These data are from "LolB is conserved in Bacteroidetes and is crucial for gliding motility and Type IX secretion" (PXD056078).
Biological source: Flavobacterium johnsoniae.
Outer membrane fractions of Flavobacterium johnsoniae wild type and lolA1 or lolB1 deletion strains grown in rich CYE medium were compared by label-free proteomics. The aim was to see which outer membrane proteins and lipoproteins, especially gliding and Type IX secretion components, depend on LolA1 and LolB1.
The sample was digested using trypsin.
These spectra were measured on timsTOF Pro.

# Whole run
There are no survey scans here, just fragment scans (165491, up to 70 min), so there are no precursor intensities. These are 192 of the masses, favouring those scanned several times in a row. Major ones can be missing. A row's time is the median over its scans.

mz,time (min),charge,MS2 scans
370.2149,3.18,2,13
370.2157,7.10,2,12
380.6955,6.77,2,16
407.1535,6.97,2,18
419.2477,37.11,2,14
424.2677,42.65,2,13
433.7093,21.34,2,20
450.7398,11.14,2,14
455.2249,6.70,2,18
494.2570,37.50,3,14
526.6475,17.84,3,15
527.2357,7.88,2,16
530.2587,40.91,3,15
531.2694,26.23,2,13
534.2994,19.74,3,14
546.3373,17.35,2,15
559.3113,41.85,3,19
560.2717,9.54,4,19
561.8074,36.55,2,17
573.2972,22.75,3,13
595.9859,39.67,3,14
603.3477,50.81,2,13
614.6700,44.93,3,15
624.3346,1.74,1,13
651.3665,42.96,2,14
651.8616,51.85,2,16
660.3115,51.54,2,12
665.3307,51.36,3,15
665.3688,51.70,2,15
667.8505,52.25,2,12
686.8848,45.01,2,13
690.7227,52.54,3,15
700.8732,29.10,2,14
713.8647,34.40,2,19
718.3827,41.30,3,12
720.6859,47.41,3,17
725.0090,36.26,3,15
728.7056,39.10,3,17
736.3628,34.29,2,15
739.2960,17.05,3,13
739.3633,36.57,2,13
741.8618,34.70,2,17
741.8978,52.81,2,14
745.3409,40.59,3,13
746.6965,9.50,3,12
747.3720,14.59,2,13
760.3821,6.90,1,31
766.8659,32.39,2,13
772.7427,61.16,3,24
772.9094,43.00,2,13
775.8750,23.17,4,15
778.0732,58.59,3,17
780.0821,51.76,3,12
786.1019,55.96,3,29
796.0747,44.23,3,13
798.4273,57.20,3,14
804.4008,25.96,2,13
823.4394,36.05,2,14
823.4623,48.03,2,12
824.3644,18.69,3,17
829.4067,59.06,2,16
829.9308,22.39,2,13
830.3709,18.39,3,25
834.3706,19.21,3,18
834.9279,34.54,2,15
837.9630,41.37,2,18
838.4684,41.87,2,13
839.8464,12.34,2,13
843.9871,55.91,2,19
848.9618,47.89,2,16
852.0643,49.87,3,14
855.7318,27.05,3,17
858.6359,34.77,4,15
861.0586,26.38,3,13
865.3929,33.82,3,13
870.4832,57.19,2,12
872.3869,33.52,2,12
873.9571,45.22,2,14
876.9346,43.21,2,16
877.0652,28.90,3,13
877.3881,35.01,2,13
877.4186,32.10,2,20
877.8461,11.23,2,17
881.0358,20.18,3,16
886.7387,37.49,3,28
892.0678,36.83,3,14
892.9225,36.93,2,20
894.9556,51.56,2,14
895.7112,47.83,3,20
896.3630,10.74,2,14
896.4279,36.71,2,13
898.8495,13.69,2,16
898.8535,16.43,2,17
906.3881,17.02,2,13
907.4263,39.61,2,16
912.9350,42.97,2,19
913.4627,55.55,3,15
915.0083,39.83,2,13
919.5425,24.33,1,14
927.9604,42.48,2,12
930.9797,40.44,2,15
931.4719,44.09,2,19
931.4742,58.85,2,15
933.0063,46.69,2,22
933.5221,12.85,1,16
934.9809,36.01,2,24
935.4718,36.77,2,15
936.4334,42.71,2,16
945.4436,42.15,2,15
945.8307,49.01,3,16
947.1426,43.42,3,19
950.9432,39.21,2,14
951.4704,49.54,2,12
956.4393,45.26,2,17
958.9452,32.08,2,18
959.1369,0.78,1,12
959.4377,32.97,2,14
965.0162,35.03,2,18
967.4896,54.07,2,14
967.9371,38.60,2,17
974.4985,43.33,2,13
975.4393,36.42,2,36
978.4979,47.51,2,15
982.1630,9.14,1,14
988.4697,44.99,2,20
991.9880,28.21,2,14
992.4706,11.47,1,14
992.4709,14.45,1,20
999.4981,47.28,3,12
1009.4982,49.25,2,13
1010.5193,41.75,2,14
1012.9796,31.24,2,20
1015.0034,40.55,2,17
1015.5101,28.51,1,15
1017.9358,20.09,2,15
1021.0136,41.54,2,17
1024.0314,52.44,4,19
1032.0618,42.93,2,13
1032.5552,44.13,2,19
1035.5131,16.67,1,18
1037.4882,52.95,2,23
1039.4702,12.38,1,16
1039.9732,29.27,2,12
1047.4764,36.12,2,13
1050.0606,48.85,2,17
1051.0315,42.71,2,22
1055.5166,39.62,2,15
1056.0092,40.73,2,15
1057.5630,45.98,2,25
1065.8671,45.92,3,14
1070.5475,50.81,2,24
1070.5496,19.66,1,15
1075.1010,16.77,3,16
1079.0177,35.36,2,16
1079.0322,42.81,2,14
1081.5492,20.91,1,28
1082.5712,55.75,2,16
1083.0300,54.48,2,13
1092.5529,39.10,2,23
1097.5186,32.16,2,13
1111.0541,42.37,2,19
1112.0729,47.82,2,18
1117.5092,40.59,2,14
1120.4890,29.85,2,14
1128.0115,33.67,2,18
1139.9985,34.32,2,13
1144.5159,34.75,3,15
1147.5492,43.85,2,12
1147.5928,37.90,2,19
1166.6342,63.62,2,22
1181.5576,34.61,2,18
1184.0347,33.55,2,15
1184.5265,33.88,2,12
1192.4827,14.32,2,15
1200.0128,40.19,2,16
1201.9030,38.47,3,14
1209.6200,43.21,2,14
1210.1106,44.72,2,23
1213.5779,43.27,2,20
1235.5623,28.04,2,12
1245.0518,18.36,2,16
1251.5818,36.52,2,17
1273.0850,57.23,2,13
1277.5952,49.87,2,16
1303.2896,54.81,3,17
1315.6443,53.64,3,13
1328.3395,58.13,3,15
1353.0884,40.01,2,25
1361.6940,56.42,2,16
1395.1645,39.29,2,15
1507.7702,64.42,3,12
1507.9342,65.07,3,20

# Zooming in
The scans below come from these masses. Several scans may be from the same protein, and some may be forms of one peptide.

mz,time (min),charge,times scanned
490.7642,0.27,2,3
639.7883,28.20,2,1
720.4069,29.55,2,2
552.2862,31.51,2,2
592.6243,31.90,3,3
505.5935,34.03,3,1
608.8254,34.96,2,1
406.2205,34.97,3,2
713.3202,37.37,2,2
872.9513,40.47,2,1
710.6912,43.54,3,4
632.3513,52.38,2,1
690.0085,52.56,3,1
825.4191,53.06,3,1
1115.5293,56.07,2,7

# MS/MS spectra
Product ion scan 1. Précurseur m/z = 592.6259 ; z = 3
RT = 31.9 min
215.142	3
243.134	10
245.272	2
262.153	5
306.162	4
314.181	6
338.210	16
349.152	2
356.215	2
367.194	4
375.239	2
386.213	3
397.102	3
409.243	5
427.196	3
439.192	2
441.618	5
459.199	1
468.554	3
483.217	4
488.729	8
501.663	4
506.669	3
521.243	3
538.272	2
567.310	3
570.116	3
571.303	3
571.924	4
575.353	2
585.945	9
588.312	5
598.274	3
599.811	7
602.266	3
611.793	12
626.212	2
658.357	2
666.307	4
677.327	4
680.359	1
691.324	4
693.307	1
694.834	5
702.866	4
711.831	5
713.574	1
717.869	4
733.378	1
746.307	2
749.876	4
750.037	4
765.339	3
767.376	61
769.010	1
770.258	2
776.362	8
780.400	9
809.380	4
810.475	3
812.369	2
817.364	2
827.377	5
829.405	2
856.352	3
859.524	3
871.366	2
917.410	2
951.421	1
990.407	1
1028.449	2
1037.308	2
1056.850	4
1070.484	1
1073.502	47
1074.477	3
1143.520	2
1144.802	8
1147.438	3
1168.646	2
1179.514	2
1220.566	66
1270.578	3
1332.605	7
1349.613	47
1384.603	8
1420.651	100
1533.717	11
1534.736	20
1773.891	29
ID: ELLAEFPAENRDESR
Estimated probability: 99%
Alternative assignments: none close
Marked peaks: {"a(2)": 215.142, "b(2)": 243.134, "y(2)": 262.153, "b(3)-18": 338.210, "b(3)": 356.215, "b(4)-18": 409.243, "y(8)^2": 488.729, "y(10)-17^2": 602.266, "y(11)-18^2": 666.307, "y(13)^2": 767.376, "y(6)": 776.362, "y(9)": 1073.502, "y(10)": 1220.566, "y(11)-17": 1332.605, "y(11)": 1349.613, "y(12)": 1420.651, "y(13)": 1533.717}

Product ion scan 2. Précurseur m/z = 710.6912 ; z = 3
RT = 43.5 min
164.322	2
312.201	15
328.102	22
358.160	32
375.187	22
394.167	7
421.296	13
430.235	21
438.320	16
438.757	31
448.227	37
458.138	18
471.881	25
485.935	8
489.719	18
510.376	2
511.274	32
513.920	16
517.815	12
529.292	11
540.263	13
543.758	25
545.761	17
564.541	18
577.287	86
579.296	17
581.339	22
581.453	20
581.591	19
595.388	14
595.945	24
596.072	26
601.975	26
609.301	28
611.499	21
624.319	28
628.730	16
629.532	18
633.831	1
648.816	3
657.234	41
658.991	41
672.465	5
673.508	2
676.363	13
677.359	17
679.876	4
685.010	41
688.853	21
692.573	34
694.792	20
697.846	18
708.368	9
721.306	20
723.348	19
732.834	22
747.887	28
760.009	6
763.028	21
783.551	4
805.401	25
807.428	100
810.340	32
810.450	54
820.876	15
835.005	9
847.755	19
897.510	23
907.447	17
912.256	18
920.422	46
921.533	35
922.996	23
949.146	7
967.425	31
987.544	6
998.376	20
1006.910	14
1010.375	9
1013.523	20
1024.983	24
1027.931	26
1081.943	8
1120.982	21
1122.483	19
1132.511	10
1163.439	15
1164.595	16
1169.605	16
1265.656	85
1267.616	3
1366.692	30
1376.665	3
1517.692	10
ID: unidentified

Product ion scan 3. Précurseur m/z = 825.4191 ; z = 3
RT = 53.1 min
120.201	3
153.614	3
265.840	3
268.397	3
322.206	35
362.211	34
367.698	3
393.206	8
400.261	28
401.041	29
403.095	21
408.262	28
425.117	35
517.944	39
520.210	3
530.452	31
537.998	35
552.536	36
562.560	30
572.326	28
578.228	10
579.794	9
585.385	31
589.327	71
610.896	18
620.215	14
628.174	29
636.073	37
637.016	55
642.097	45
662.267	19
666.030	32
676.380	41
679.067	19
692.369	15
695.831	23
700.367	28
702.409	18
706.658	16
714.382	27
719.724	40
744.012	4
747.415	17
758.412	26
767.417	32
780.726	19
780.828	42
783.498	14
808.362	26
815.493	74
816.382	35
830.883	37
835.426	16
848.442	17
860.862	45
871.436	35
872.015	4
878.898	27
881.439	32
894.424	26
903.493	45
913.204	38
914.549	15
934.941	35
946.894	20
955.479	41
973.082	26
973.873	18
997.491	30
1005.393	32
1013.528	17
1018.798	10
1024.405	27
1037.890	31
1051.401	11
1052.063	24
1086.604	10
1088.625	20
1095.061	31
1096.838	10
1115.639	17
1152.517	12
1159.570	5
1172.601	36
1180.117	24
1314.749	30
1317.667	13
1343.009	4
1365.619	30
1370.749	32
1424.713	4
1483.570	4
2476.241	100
ID: MFKDVINYFDDGDVLILNNTK
Estimated probability: 90%
Alternative assignments: none close
Marked peaks: {"b(6)^2": 367.698, "b(9)^2": 579.794, "y(5)": 589.327, "y(6)": 702.409, "b(13)^2": 780.828, "y(7)": 815.493, "b(7)": 848.442, "y(8)": 914.549, "b(16)-17^2": 934.941, "y(10)": 1086.604}

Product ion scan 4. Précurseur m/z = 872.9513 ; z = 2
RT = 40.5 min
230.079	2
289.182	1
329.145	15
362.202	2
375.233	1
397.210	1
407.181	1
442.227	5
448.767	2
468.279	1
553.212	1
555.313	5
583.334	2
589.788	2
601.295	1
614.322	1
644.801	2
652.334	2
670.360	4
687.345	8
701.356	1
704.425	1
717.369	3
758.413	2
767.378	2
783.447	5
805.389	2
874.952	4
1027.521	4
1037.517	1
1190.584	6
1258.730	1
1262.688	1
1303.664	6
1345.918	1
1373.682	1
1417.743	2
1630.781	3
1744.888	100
ID: NDVILYDELSHASIR
Estimated probability: 99%
Alternative assignments: none close
Marked peaks: {"b(2)": 230.079, "b(3)": 329.145, "y(3)": 375.233, "b(4)": 442.227, "b(5)": 555.313, "y(5)": 583.334, "y(11)^2": 652.334, "y(6)": 670.360, "b(6)-17": 701.356, "y(13)^2": 758.413, "y(7)": 783.447, "y(9)": 1027.521, "y(10)": 1190.584, "y(11)": 1303.664, "p": 1744.888}

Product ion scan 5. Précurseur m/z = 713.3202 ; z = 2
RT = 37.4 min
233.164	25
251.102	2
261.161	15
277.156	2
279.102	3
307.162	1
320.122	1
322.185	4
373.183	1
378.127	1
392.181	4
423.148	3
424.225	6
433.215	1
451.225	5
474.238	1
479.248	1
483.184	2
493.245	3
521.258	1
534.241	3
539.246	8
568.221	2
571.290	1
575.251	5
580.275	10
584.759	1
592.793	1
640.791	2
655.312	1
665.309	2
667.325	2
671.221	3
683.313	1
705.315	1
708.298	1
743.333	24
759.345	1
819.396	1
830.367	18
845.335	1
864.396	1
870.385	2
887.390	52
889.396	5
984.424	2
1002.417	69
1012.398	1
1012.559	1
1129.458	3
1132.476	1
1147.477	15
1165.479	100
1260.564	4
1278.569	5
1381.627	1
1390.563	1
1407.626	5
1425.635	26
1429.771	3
ID: FLYDGSYEEFR
Estimated probability: 99%
Alternative assignments: none close
Marked peaks: {"a(2)": 233.164, "internal-SY": 251.102, "b(2)": 261.161, "internal-LY": 277.156, "y(2)": 322.185, "internal-LYD": 392.181, "internal-YDGS": 423.148, "b(3)": 424.225, "y(3)-18": 433.215, "y(3)": 451.225, "b(4)": 539.246, "y(4)": 580.275, "a(6)": 655.312, "b(6)": 683.313, "y(5)": 743.333, "y(6)": 830.367, "y(7)": 887.390, "y(8)-18": 984.424, "y(8)": 1002.417, "y(9)-18": 1147.477, "y(9)": 1165.479, "y(10)-18": 1260.564, "y(10)": 1278.569, "p": 1425.635}

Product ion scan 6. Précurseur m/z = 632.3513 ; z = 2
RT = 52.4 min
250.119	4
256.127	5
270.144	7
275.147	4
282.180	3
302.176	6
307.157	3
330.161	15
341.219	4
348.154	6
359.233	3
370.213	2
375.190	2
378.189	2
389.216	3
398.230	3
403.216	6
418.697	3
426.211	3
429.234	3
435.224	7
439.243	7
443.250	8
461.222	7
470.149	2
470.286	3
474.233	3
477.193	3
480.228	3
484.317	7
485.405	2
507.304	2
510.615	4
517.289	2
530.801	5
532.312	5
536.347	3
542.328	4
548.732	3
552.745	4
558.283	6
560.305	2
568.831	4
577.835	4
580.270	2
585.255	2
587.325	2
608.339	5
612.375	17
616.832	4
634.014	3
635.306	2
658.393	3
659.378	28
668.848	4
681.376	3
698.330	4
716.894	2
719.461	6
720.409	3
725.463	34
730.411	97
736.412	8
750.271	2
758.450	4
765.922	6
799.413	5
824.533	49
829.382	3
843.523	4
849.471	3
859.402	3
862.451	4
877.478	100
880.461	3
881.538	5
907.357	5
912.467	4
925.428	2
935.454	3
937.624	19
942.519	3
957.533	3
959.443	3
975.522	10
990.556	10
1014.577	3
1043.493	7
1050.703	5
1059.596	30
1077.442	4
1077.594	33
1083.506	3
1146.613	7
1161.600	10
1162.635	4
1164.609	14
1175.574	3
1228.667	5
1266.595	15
ID: VSSLFAELLER
Estimated probability: 99%
Alternative assignments: none close
Marked peaks: {"b(3)-18": 256.127, "internal-FAE": 348.154, "internal-SSLF": 435.224, "y(7)^2": 439.243, "b(6)-18": 587.325, "y(5)": 659.378, "y(6)": 730.411, "y(7)": 877.478, "b(9)-18": 942.519, "y(8)": 990.556, "y(9)-18": 1059.596, "y(9)": 1077.594, "y(10)-18": 1146.613}

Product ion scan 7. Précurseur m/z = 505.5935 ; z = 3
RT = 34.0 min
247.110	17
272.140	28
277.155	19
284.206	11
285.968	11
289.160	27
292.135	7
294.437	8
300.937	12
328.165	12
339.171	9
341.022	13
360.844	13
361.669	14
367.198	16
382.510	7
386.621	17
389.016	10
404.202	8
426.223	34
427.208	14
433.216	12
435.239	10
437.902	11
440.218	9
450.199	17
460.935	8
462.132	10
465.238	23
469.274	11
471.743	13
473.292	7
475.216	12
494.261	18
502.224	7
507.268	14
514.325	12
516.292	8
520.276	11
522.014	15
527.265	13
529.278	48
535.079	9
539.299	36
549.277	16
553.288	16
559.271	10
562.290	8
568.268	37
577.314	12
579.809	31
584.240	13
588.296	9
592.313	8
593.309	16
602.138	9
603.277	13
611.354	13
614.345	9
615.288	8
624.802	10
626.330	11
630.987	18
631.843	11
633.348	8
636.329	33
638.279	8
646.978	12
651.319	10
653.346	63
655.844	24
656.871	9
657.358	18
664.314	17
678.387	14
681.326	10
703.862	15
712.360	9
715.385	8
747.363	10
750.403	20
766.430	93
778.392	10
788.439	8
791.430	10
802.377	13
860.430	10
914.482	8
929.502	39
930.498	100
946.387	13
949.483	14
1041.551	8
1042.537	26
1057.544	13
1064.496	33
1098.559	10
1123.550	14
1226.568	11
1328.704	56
ID: GEGLTQYLNLHNR
Estimated probability: 99%
Alternative assignments: none close
Marked peaks: {"y(2)-17": 272.140, "y(2)": 289.160, "b(4)-18": 339.171, "y(3)": 426.223, "b(5)-18": 440.218, "y(8)^2": 529.278, "y(4)": 539.299, "b(6)-18": 568.268, "y(9)^2": 579.809, "y(5)-17": 636.329, "y(5)": 653.346, "y(11)-18^2": 655.844, "y(6)": 766.430, "y(7)": 929.502, "y(8)": 1057.544, "y(11)": 1328.704}

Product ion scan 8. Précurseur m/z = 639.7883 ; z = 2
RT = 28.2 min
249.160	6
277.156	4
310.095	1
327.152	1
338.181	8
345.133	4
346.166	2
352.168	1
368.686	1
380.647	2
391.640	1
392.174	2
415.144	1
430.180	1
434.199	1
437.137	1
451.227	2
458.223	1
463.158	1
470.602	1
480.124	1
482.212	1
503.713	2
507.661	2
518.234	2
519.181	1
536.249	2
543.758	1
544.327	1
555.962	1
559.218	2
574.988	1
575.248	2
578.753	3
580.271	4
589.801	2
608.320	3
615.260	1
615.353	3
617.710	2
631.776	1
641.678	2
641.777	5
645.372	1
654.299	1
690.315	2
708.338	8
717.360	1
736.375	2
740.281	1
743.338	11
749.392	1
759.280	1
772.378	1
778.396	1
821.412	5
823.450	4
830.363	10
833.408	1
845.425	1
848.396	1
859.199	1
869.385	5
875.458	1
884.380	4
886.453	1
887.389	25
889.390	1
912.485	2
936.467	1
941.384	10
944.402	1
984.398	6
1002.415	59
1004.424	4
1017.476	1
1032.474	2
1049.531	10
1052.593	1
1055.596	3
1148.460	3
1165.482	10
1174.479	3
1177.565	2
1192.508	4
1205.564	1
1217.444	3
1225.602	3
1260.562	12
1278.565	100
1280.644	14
Against scan 5, this peptide measures about 147.06 Da lighter. Shared peaks include that scan's y(3), y(4), y(5), y(6), y(7), y(8) and y(9). Shifted by that mass: that scan's b(3) to 277.156 (b(2) here), b(4) to 392.174 (b(3) here).
ID: LYDGSYEEFR
Estimated probability: 99%
Alternative assignments: none close
Marked peaks: {"a(2)": 249.160, "b(2)": 277.156, "b(3)": 392.174, "y(3)-17": 434.199, "y(3)": 451.227, "b(5)-18": 518.234, "y(4)": 580.271, "y(5)": 743.338, "y(6)": 830.363, "y(7)-18": 869.385, "y(7)": 887.389, "y(8)-18": 984.398, "y(8)": 1002.415, "y(9)-17": 1148.460, "y(9)": 1165.482, "p": 1278.565}

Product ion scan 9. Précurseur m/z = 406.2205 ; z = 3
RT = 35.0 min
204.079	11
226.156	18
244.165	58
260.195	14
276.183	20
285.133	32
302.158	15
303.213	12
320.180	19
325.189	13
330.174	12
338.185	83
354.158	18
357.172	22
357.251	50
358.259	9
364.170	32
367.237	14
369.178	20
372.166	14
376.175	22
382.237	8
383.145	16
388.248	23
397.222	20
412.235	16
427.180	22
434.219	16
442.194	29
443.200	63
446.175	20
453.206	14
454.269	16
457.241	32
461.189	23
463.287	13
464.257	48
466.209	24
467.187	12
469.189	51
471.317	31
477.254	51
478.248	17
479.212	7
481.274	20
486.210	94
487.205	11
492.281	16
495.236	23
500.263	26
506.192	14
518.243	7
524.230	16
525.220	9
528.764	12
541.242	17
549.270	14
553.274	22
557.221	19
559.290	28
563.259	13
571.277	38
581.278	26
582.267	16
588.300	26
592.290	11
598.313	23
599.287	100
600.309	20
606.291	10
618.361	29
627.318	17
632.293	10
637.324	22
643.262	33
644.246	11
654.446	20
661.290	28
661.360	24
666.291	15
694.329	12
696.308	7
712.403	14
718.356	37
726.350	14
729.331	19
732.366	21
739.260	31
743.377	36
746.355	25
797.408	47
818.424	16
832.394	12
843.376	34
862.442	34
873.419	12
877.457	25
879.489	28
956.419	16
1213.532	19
ID: LSHFNFNLPK
Estimated probability: 98%
Alternative assignments: none close
Marked peaks: {"y(2)-18": 226.156, "y(2)": 244.165, "internal-NLP": 325.189, "b(3)": 338.185, "internal-SHF-18": 354.158, "y(3)": 357.251, "internal-SHF": 372.166, "y(4)-17": 454.269, "b(8)-18^2": 478.248, "internal-SHFN": 486.210, "y(8)-17^2": 500.263, "b(5)-18": 581.278, "b(5)-17": 582.267, "b(5)": 599.287, "y(5)": 618.361, "b(6)-17": 729.331, "b(6)": 746.355, "b(7)-17": 843.376, "y(7)-17": 862.442, "y(7)": 879.489}

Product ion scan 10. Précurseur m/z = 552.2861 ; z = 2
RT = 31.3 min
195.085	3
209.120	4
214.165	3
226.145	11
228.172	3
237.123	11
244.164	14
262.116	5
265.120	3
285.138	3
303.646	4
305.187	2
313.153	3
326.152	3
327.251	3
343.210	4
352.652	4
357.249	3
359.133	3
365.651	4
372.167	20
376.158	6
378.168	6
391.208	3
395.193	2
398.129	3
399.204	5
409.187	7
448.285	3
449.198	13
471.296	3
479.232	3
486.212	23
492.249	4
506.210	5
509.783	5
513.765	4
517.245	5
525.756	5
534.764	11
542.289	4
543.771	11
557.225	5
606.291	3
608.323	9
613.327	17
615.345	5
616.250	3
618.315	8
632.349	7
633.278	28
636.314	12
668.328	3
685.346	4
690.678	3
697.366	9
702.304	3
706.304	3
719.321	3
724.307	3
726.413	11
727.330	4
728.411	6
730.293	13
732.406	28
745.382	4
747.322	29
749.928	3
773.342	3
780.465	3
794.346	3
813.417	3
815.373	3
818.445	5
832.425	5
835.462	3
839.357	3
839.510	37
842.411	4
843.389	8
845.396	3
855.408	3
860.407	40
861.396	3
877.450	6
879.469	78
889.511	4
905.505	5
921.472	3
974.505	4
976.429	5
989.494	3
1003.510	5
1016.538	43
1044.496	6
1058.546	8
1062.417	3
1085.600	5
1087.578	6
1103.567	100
Against scan 9, this peptide measures about 113.08 Da lighter. Shared peaks include that scan's y(2), y(3) and y(7). Shifted by that mass: scan 9's b(5) to 486.212 (b(4) here), b(6) to 633.278 (b(5) here).
ID: SHFNFNLPK
Estimated probability: 99%
Alternative assignments: none close
Marked peaks: {"y(2)": 244.164, "y(3)": 357.249, "b(6)-17^2": 365.651, "b(3)": 372.167, "internal-FNF": 409.187, "y(4)": 471.296, "b(8)^2": 479.232, "b(4)": 486.212, "p-17^2": 543.771, "b(5)-17": 616.250, "b(5)": 633.278, "b(6)-17": 730.293, "y(6)": 732.406, "b(6)": 747.322, "b(7)-17": 843.389, "b(7)": 860.407, "y(7)": 879.469, "y(8)": 1016.538, "p": 1103.567}

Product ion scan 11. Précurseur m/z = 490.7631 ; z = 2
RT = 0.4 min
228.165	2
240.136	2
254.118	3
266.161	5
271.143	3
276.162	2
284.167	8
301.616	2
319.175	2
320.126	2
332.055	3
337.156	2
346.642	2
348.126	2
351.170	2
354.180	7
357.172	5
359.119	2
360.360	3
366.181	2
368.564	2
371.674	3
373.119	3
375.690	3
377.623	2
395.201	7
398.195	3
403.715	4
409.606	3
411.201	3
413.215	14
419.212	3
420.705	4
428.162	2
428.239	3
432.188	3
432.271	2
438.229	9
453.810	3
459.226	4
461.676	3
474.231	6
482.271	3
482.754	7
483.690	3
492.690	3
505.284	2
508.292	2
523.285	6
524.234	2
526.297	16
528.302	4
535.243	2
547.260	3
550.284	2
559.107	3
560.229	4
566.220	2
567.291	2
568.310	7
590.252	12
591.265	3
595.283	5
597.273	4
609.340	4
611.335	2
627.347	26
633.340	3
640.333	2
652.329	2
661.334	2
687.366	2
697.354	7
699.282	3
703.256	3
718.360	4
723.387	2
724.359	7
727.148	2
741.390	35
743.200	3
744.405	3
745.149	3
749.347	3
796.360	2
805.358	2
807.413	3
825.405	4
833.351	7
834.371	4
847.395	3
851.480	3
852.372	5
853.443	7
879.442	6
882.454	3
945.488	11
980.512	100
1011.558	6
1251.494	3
ID: (-17.03)-QKNTIEHK
Estimated probability: 99%
Alternative assignments: none close
Marked peaks: {"b(2)": 240.136, "y(2)-18": 266.161, "b(3)-17": 337.156, "b(3)": 354.180, "y(3)-18": 395.201, "y(3)": 413.215, "y(4)-18": 508.292, "y(4)": 526.297, "b(5)": 568.310, "y(5)-18": 609.340, "y(5)": 627.347, "b(6)": 697.354, "y(6)-18": 723.387, "y(6)-17": 724.359, "y(6)": 741.390, "y(7)-18": 851.480, "p": 980.512}

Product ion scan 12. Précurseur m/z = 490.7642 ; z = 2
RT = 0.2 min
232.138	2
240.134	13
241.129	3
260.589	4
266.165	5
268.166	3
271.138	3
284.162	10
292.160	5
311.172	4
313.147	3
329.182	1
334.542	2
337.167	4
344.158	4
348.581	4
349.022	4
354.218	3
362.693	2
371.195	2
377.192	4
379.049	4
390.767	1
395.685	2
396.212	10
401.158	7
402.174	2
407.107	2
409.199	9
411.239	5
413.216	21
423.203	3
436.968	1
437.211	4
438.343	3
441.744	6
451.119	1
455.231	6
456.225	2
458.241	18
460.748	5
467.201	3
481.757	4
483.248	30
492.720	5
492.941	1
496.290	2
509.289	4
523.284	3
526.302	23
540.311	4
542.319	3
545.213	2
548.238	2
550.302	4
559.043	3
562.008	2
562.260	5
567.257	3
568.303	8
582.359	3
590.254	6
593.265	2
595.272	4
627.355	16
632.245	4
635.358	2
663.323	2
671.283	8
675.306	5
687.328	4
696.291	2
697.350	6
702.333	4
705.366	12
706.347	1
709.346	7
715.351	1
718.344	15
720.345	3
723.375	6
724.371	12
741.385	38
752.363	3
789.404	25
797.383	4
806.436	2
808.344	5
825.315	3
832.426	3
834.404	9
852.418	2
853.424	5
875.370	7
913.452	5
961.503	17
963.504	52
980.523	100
Same precursor as scan 11 and at about the same time. The peaks in common include scan 11's b(2), b(5), b(6), y(3), y(4), y(5) and y(6).
ID: (-17.03)-QKNTIEHK
Estimated probability: 99%
Alternative assignments: none close
Marked peaks: {"b(2)": 240.134, "internal-NTI-18": 311.172, "internal-NTI": 329.182, "y(6)^2": 371.195, "b(7)-17^2": 409.199, "y(3)": 413.216, "b(4)-18": 437.211, "b(4)": 455.231, "p-18^2": 481.757, "y(4)": 526.302, "a(5)": 540.311, "b(5)-18": 550.302, "b(5)": 568.303, "y(5)": 627.355, "b(6)": 697.350, "y(6)-18": 723.375, "y(6)-17": 724.371, "y(6)": 741.385, "b(7)": 834.404}

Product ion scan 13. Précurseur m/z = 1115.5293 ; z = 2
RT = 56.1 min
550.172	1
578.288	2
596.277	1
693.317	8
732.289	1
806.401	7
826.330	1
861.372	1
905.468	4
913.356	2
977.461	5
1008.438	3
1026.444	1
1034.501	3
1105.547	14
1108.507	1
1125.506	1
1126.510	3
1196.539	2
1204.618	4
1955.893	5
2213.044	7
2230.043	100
ID: LYFGDDDSLVAEVIDNTTSR
Estimated probability: 99%
Alternative assignments: none close
Marked peaks: {"y(5)": 578.288, "b(5)": 596.277, "y(6)": 693.317, "y(7)": 806.401, "b(7)": 826.330, "y(8)": 905.468, "b(8)": 913.356, "y(18)^2": 977.461, "b(9)-18": 1008.438, "b(9)": 1026.444, "y(9)": 1034.501, "y(10)": 1105.547, "b(10)": 1125.506, "b(11)": 1196.539, "y(11)": 1204.618, "p": 2230.043}

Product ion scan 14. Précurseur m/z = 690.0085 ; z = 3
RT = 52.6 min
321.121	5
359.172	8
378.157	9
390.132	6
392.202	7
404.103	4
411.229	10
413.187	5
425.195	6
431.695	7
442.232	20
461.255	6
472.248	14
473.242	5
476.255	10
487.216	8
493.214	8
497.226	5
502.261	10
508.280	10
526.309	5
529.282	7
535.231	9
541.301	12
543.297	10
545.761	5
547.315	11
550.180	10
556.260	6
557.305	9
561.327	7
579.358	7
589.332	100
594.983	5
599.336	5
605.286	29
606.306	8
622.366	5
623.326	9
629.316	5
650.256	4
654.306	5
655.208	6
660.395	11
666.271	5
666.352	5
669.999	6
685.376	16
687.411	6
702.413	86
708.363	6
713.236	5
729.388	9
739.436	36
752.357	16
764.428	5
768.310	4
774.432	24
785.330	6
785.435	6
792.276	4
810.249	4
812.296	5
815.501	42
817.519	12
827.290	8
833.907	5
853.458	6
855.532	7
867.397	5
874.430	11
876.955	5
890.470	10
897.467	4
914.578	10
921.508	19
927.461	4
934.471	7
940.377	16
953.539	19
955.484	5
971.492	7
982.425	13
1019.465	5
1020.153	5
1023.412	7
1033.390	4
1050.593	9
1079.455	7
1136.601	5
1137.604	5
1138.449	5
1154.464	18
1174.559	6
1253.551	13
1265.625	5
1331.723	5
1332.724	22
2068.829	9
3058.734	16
Against scan 3, this peptide measures about 406.23 Da lighter. The peaks in common include that scan's y(5), y(6) and y(7).
ID: DVINYFDDGDVLILNNTK
Estimated probability: 99%
Alternative assignments: none close
Marked peaks: {"b(4)-17": 425.195, "b(4)": 442.232, "y(4)": 476.255, "y(5)": 589.332, "b(5)": 605.286, "y(6)-17": 685.376, "y(6)": 702.413, "b(6)": 752.357, "y(7)": 815.501, "b(7)": 867.397, "y(8)": 914.578, "y(16)^2": 927.461, "b(8)": 982.425, "b(10)": 1154.464, "b(11)": 1253.551}
Likely co-fragmented peptide: VKTDVPVPVDVFNIADITK, charge 3, m/z 690.72; its peaks: y(6) 660.395, b(7) 739.436, y(8) 921.508, b(10) 1050.593, y(12) 1331.723

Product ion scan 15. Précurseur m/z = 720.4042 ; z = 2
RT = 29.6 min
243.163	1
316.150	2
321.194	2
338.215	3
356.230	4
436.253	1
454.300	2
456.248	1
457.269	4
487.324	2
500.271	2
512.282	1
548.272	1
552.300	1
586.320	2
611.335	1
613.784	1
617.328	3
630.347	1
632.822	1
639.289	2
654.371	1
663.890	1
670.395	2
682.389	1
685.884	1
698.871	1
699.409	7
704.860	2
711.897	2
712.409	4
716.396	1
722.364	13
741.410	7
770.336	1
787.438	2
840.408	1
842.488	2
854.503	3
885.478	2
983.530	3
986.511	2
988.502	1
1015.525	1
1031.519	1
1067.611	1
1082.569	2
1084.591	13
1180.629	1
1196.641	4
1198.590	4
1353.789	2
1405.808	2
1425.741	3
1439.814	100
ID: NKLTELGETPIPK
Estimated probability: 99%
Alternative assignments: none close
Marked peaks: {"b(3)-18": 338.215, "b(3)": 356.230, "y(4)": 454.300, "b(4)": 457.269, "b(5)": 586.320, "y(12)-18^2": 654.371, "b(6)-17": 682.389, "b(6)": 699.409, "p-17^2": 711.897, "y(7)": 741.410, "y(8)": 854.503, "b(8)": 885.478, "y(9)": 983.530, "b(9)": 986.511, "y(10)": 1084.591, "y(11)-17": 1180.629, "b(11)": 1196.641, "p": 1439.814}

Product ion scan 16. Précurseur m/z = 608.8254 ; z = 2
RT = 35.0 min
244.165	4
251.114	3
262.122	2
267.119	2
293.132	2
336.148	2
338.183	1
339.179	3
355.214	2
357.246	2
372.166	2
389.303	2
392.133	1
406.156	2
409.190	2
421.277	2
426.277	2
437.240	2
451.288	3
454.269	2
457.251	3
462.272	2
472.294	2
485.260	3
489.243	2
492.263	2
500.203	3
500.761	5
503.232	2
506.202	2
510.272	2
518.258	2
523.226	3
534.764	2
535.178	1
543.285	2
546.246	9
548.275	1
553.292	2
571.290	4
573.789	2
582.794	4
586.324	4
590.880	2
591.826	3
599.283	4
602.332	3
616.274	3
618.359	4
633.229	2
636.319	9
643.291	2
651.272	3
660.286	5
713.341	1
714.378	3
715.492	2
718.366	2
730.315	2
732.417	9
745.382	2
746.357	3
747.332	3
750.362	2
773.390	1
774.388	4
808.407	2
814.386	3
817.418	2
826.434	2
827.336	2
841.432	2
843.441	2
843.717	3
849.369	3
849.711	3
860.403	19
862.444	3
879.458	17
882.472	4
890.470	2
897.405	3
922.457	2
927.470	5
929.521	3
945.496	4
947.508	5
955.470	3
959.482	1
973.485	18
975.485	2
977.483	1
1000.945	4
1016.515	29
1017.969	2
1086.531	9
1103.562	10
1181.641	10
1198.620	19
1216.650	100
Same neutral mass as scan 9, at another charge and at about the same time. The peaks in common include scan 9's b(3), b(5), b(6), y(2), y(3) and y(5).
ID: LSHFNFNLPK
Estimated probability: 99%
Alternative assignments: none close
Marked peaks: {"y(2)": 244.165, "b(3)": 338.183, "y(3)": 357.246, "internal-SHF": 372.166, "y(4)-17": 454.269, "a(4)": 457.251, "b(4)": 485.260, "internal-NFNL": 489.243, "internal-FNFN": 523.226, "y(9)-18^2": 543.285, "internal-HFNF": 546.246, "b(5)": 599.283, "y(5)": 618.359, "a(6)": 718.366, "y(6)": 732.417, "b(6)": 746.357, "b(7)": 860.403, "y(7)-17": 862.444, "y(7)": 879.458, "a(8)": 945.496, "b(8)-18": 955.470, "b(8)": 973.485, "y(8)": 1016.515, "y(9)-17": 1086.531, "y(9)": 1103.562, "p": 1216.650}

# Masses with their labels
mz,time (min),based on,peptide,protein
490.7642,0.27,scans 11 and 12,(-17.03)-QKNTIEHK,queA
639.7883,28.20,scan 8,LYDGSYEEFR,queA
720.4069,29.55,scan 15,NKLTELGETPIPK,queA
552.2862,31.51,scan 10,SHFNFNLPK,queA
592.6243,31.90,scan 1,ELLAEFPAENRDESR,queA
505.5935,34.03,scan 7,GEGLTQYLNLHNR,8-amino-7-oxononanoate synthase (A0A1M5R590)
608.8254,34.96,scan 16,LSHFNFNLPK,queA
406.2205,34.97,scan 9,LSHFNFNLPK,queA
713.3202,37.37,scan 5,FLYDGSYEEFR,queA
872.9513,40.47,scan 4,NDVILYDELSHASIR,8-amino-7-oxononanoate synthase (A0A1M5R590)
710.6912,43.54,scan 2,unknown,-
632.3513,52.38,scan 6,VSSLFAELLER,"Transcriptional regulator, AraC family (A0A1M5QH73)"
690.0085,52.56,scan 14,DVINYFDDGDVLILNNTK,queA
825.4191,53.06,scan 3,MFKDVINYFDDGDVLILNNTK,queA
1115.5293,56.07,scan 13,LYFGDDDSLVAEVIDNTTSR,queA

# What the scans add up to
- Scans 1, 3, 5, 8, 9, 10, 11, 12, 13, 14, 15 and 16: 10 peptides of S-adenosylmethionine:tRNA ribosyltransferase-isomerase (queA, A5FMM5). These scans cover residues 3-27, 34-62, 110-129 and 135-158 of its 349 residues.
- Scans 4 and 7: 2 peptides of 8-amino-7-oxononanoate synthase (SAMN05444388_1087, A0A1M5R590). These scans cover residues 114-128 and 207-219 of its 378 residues.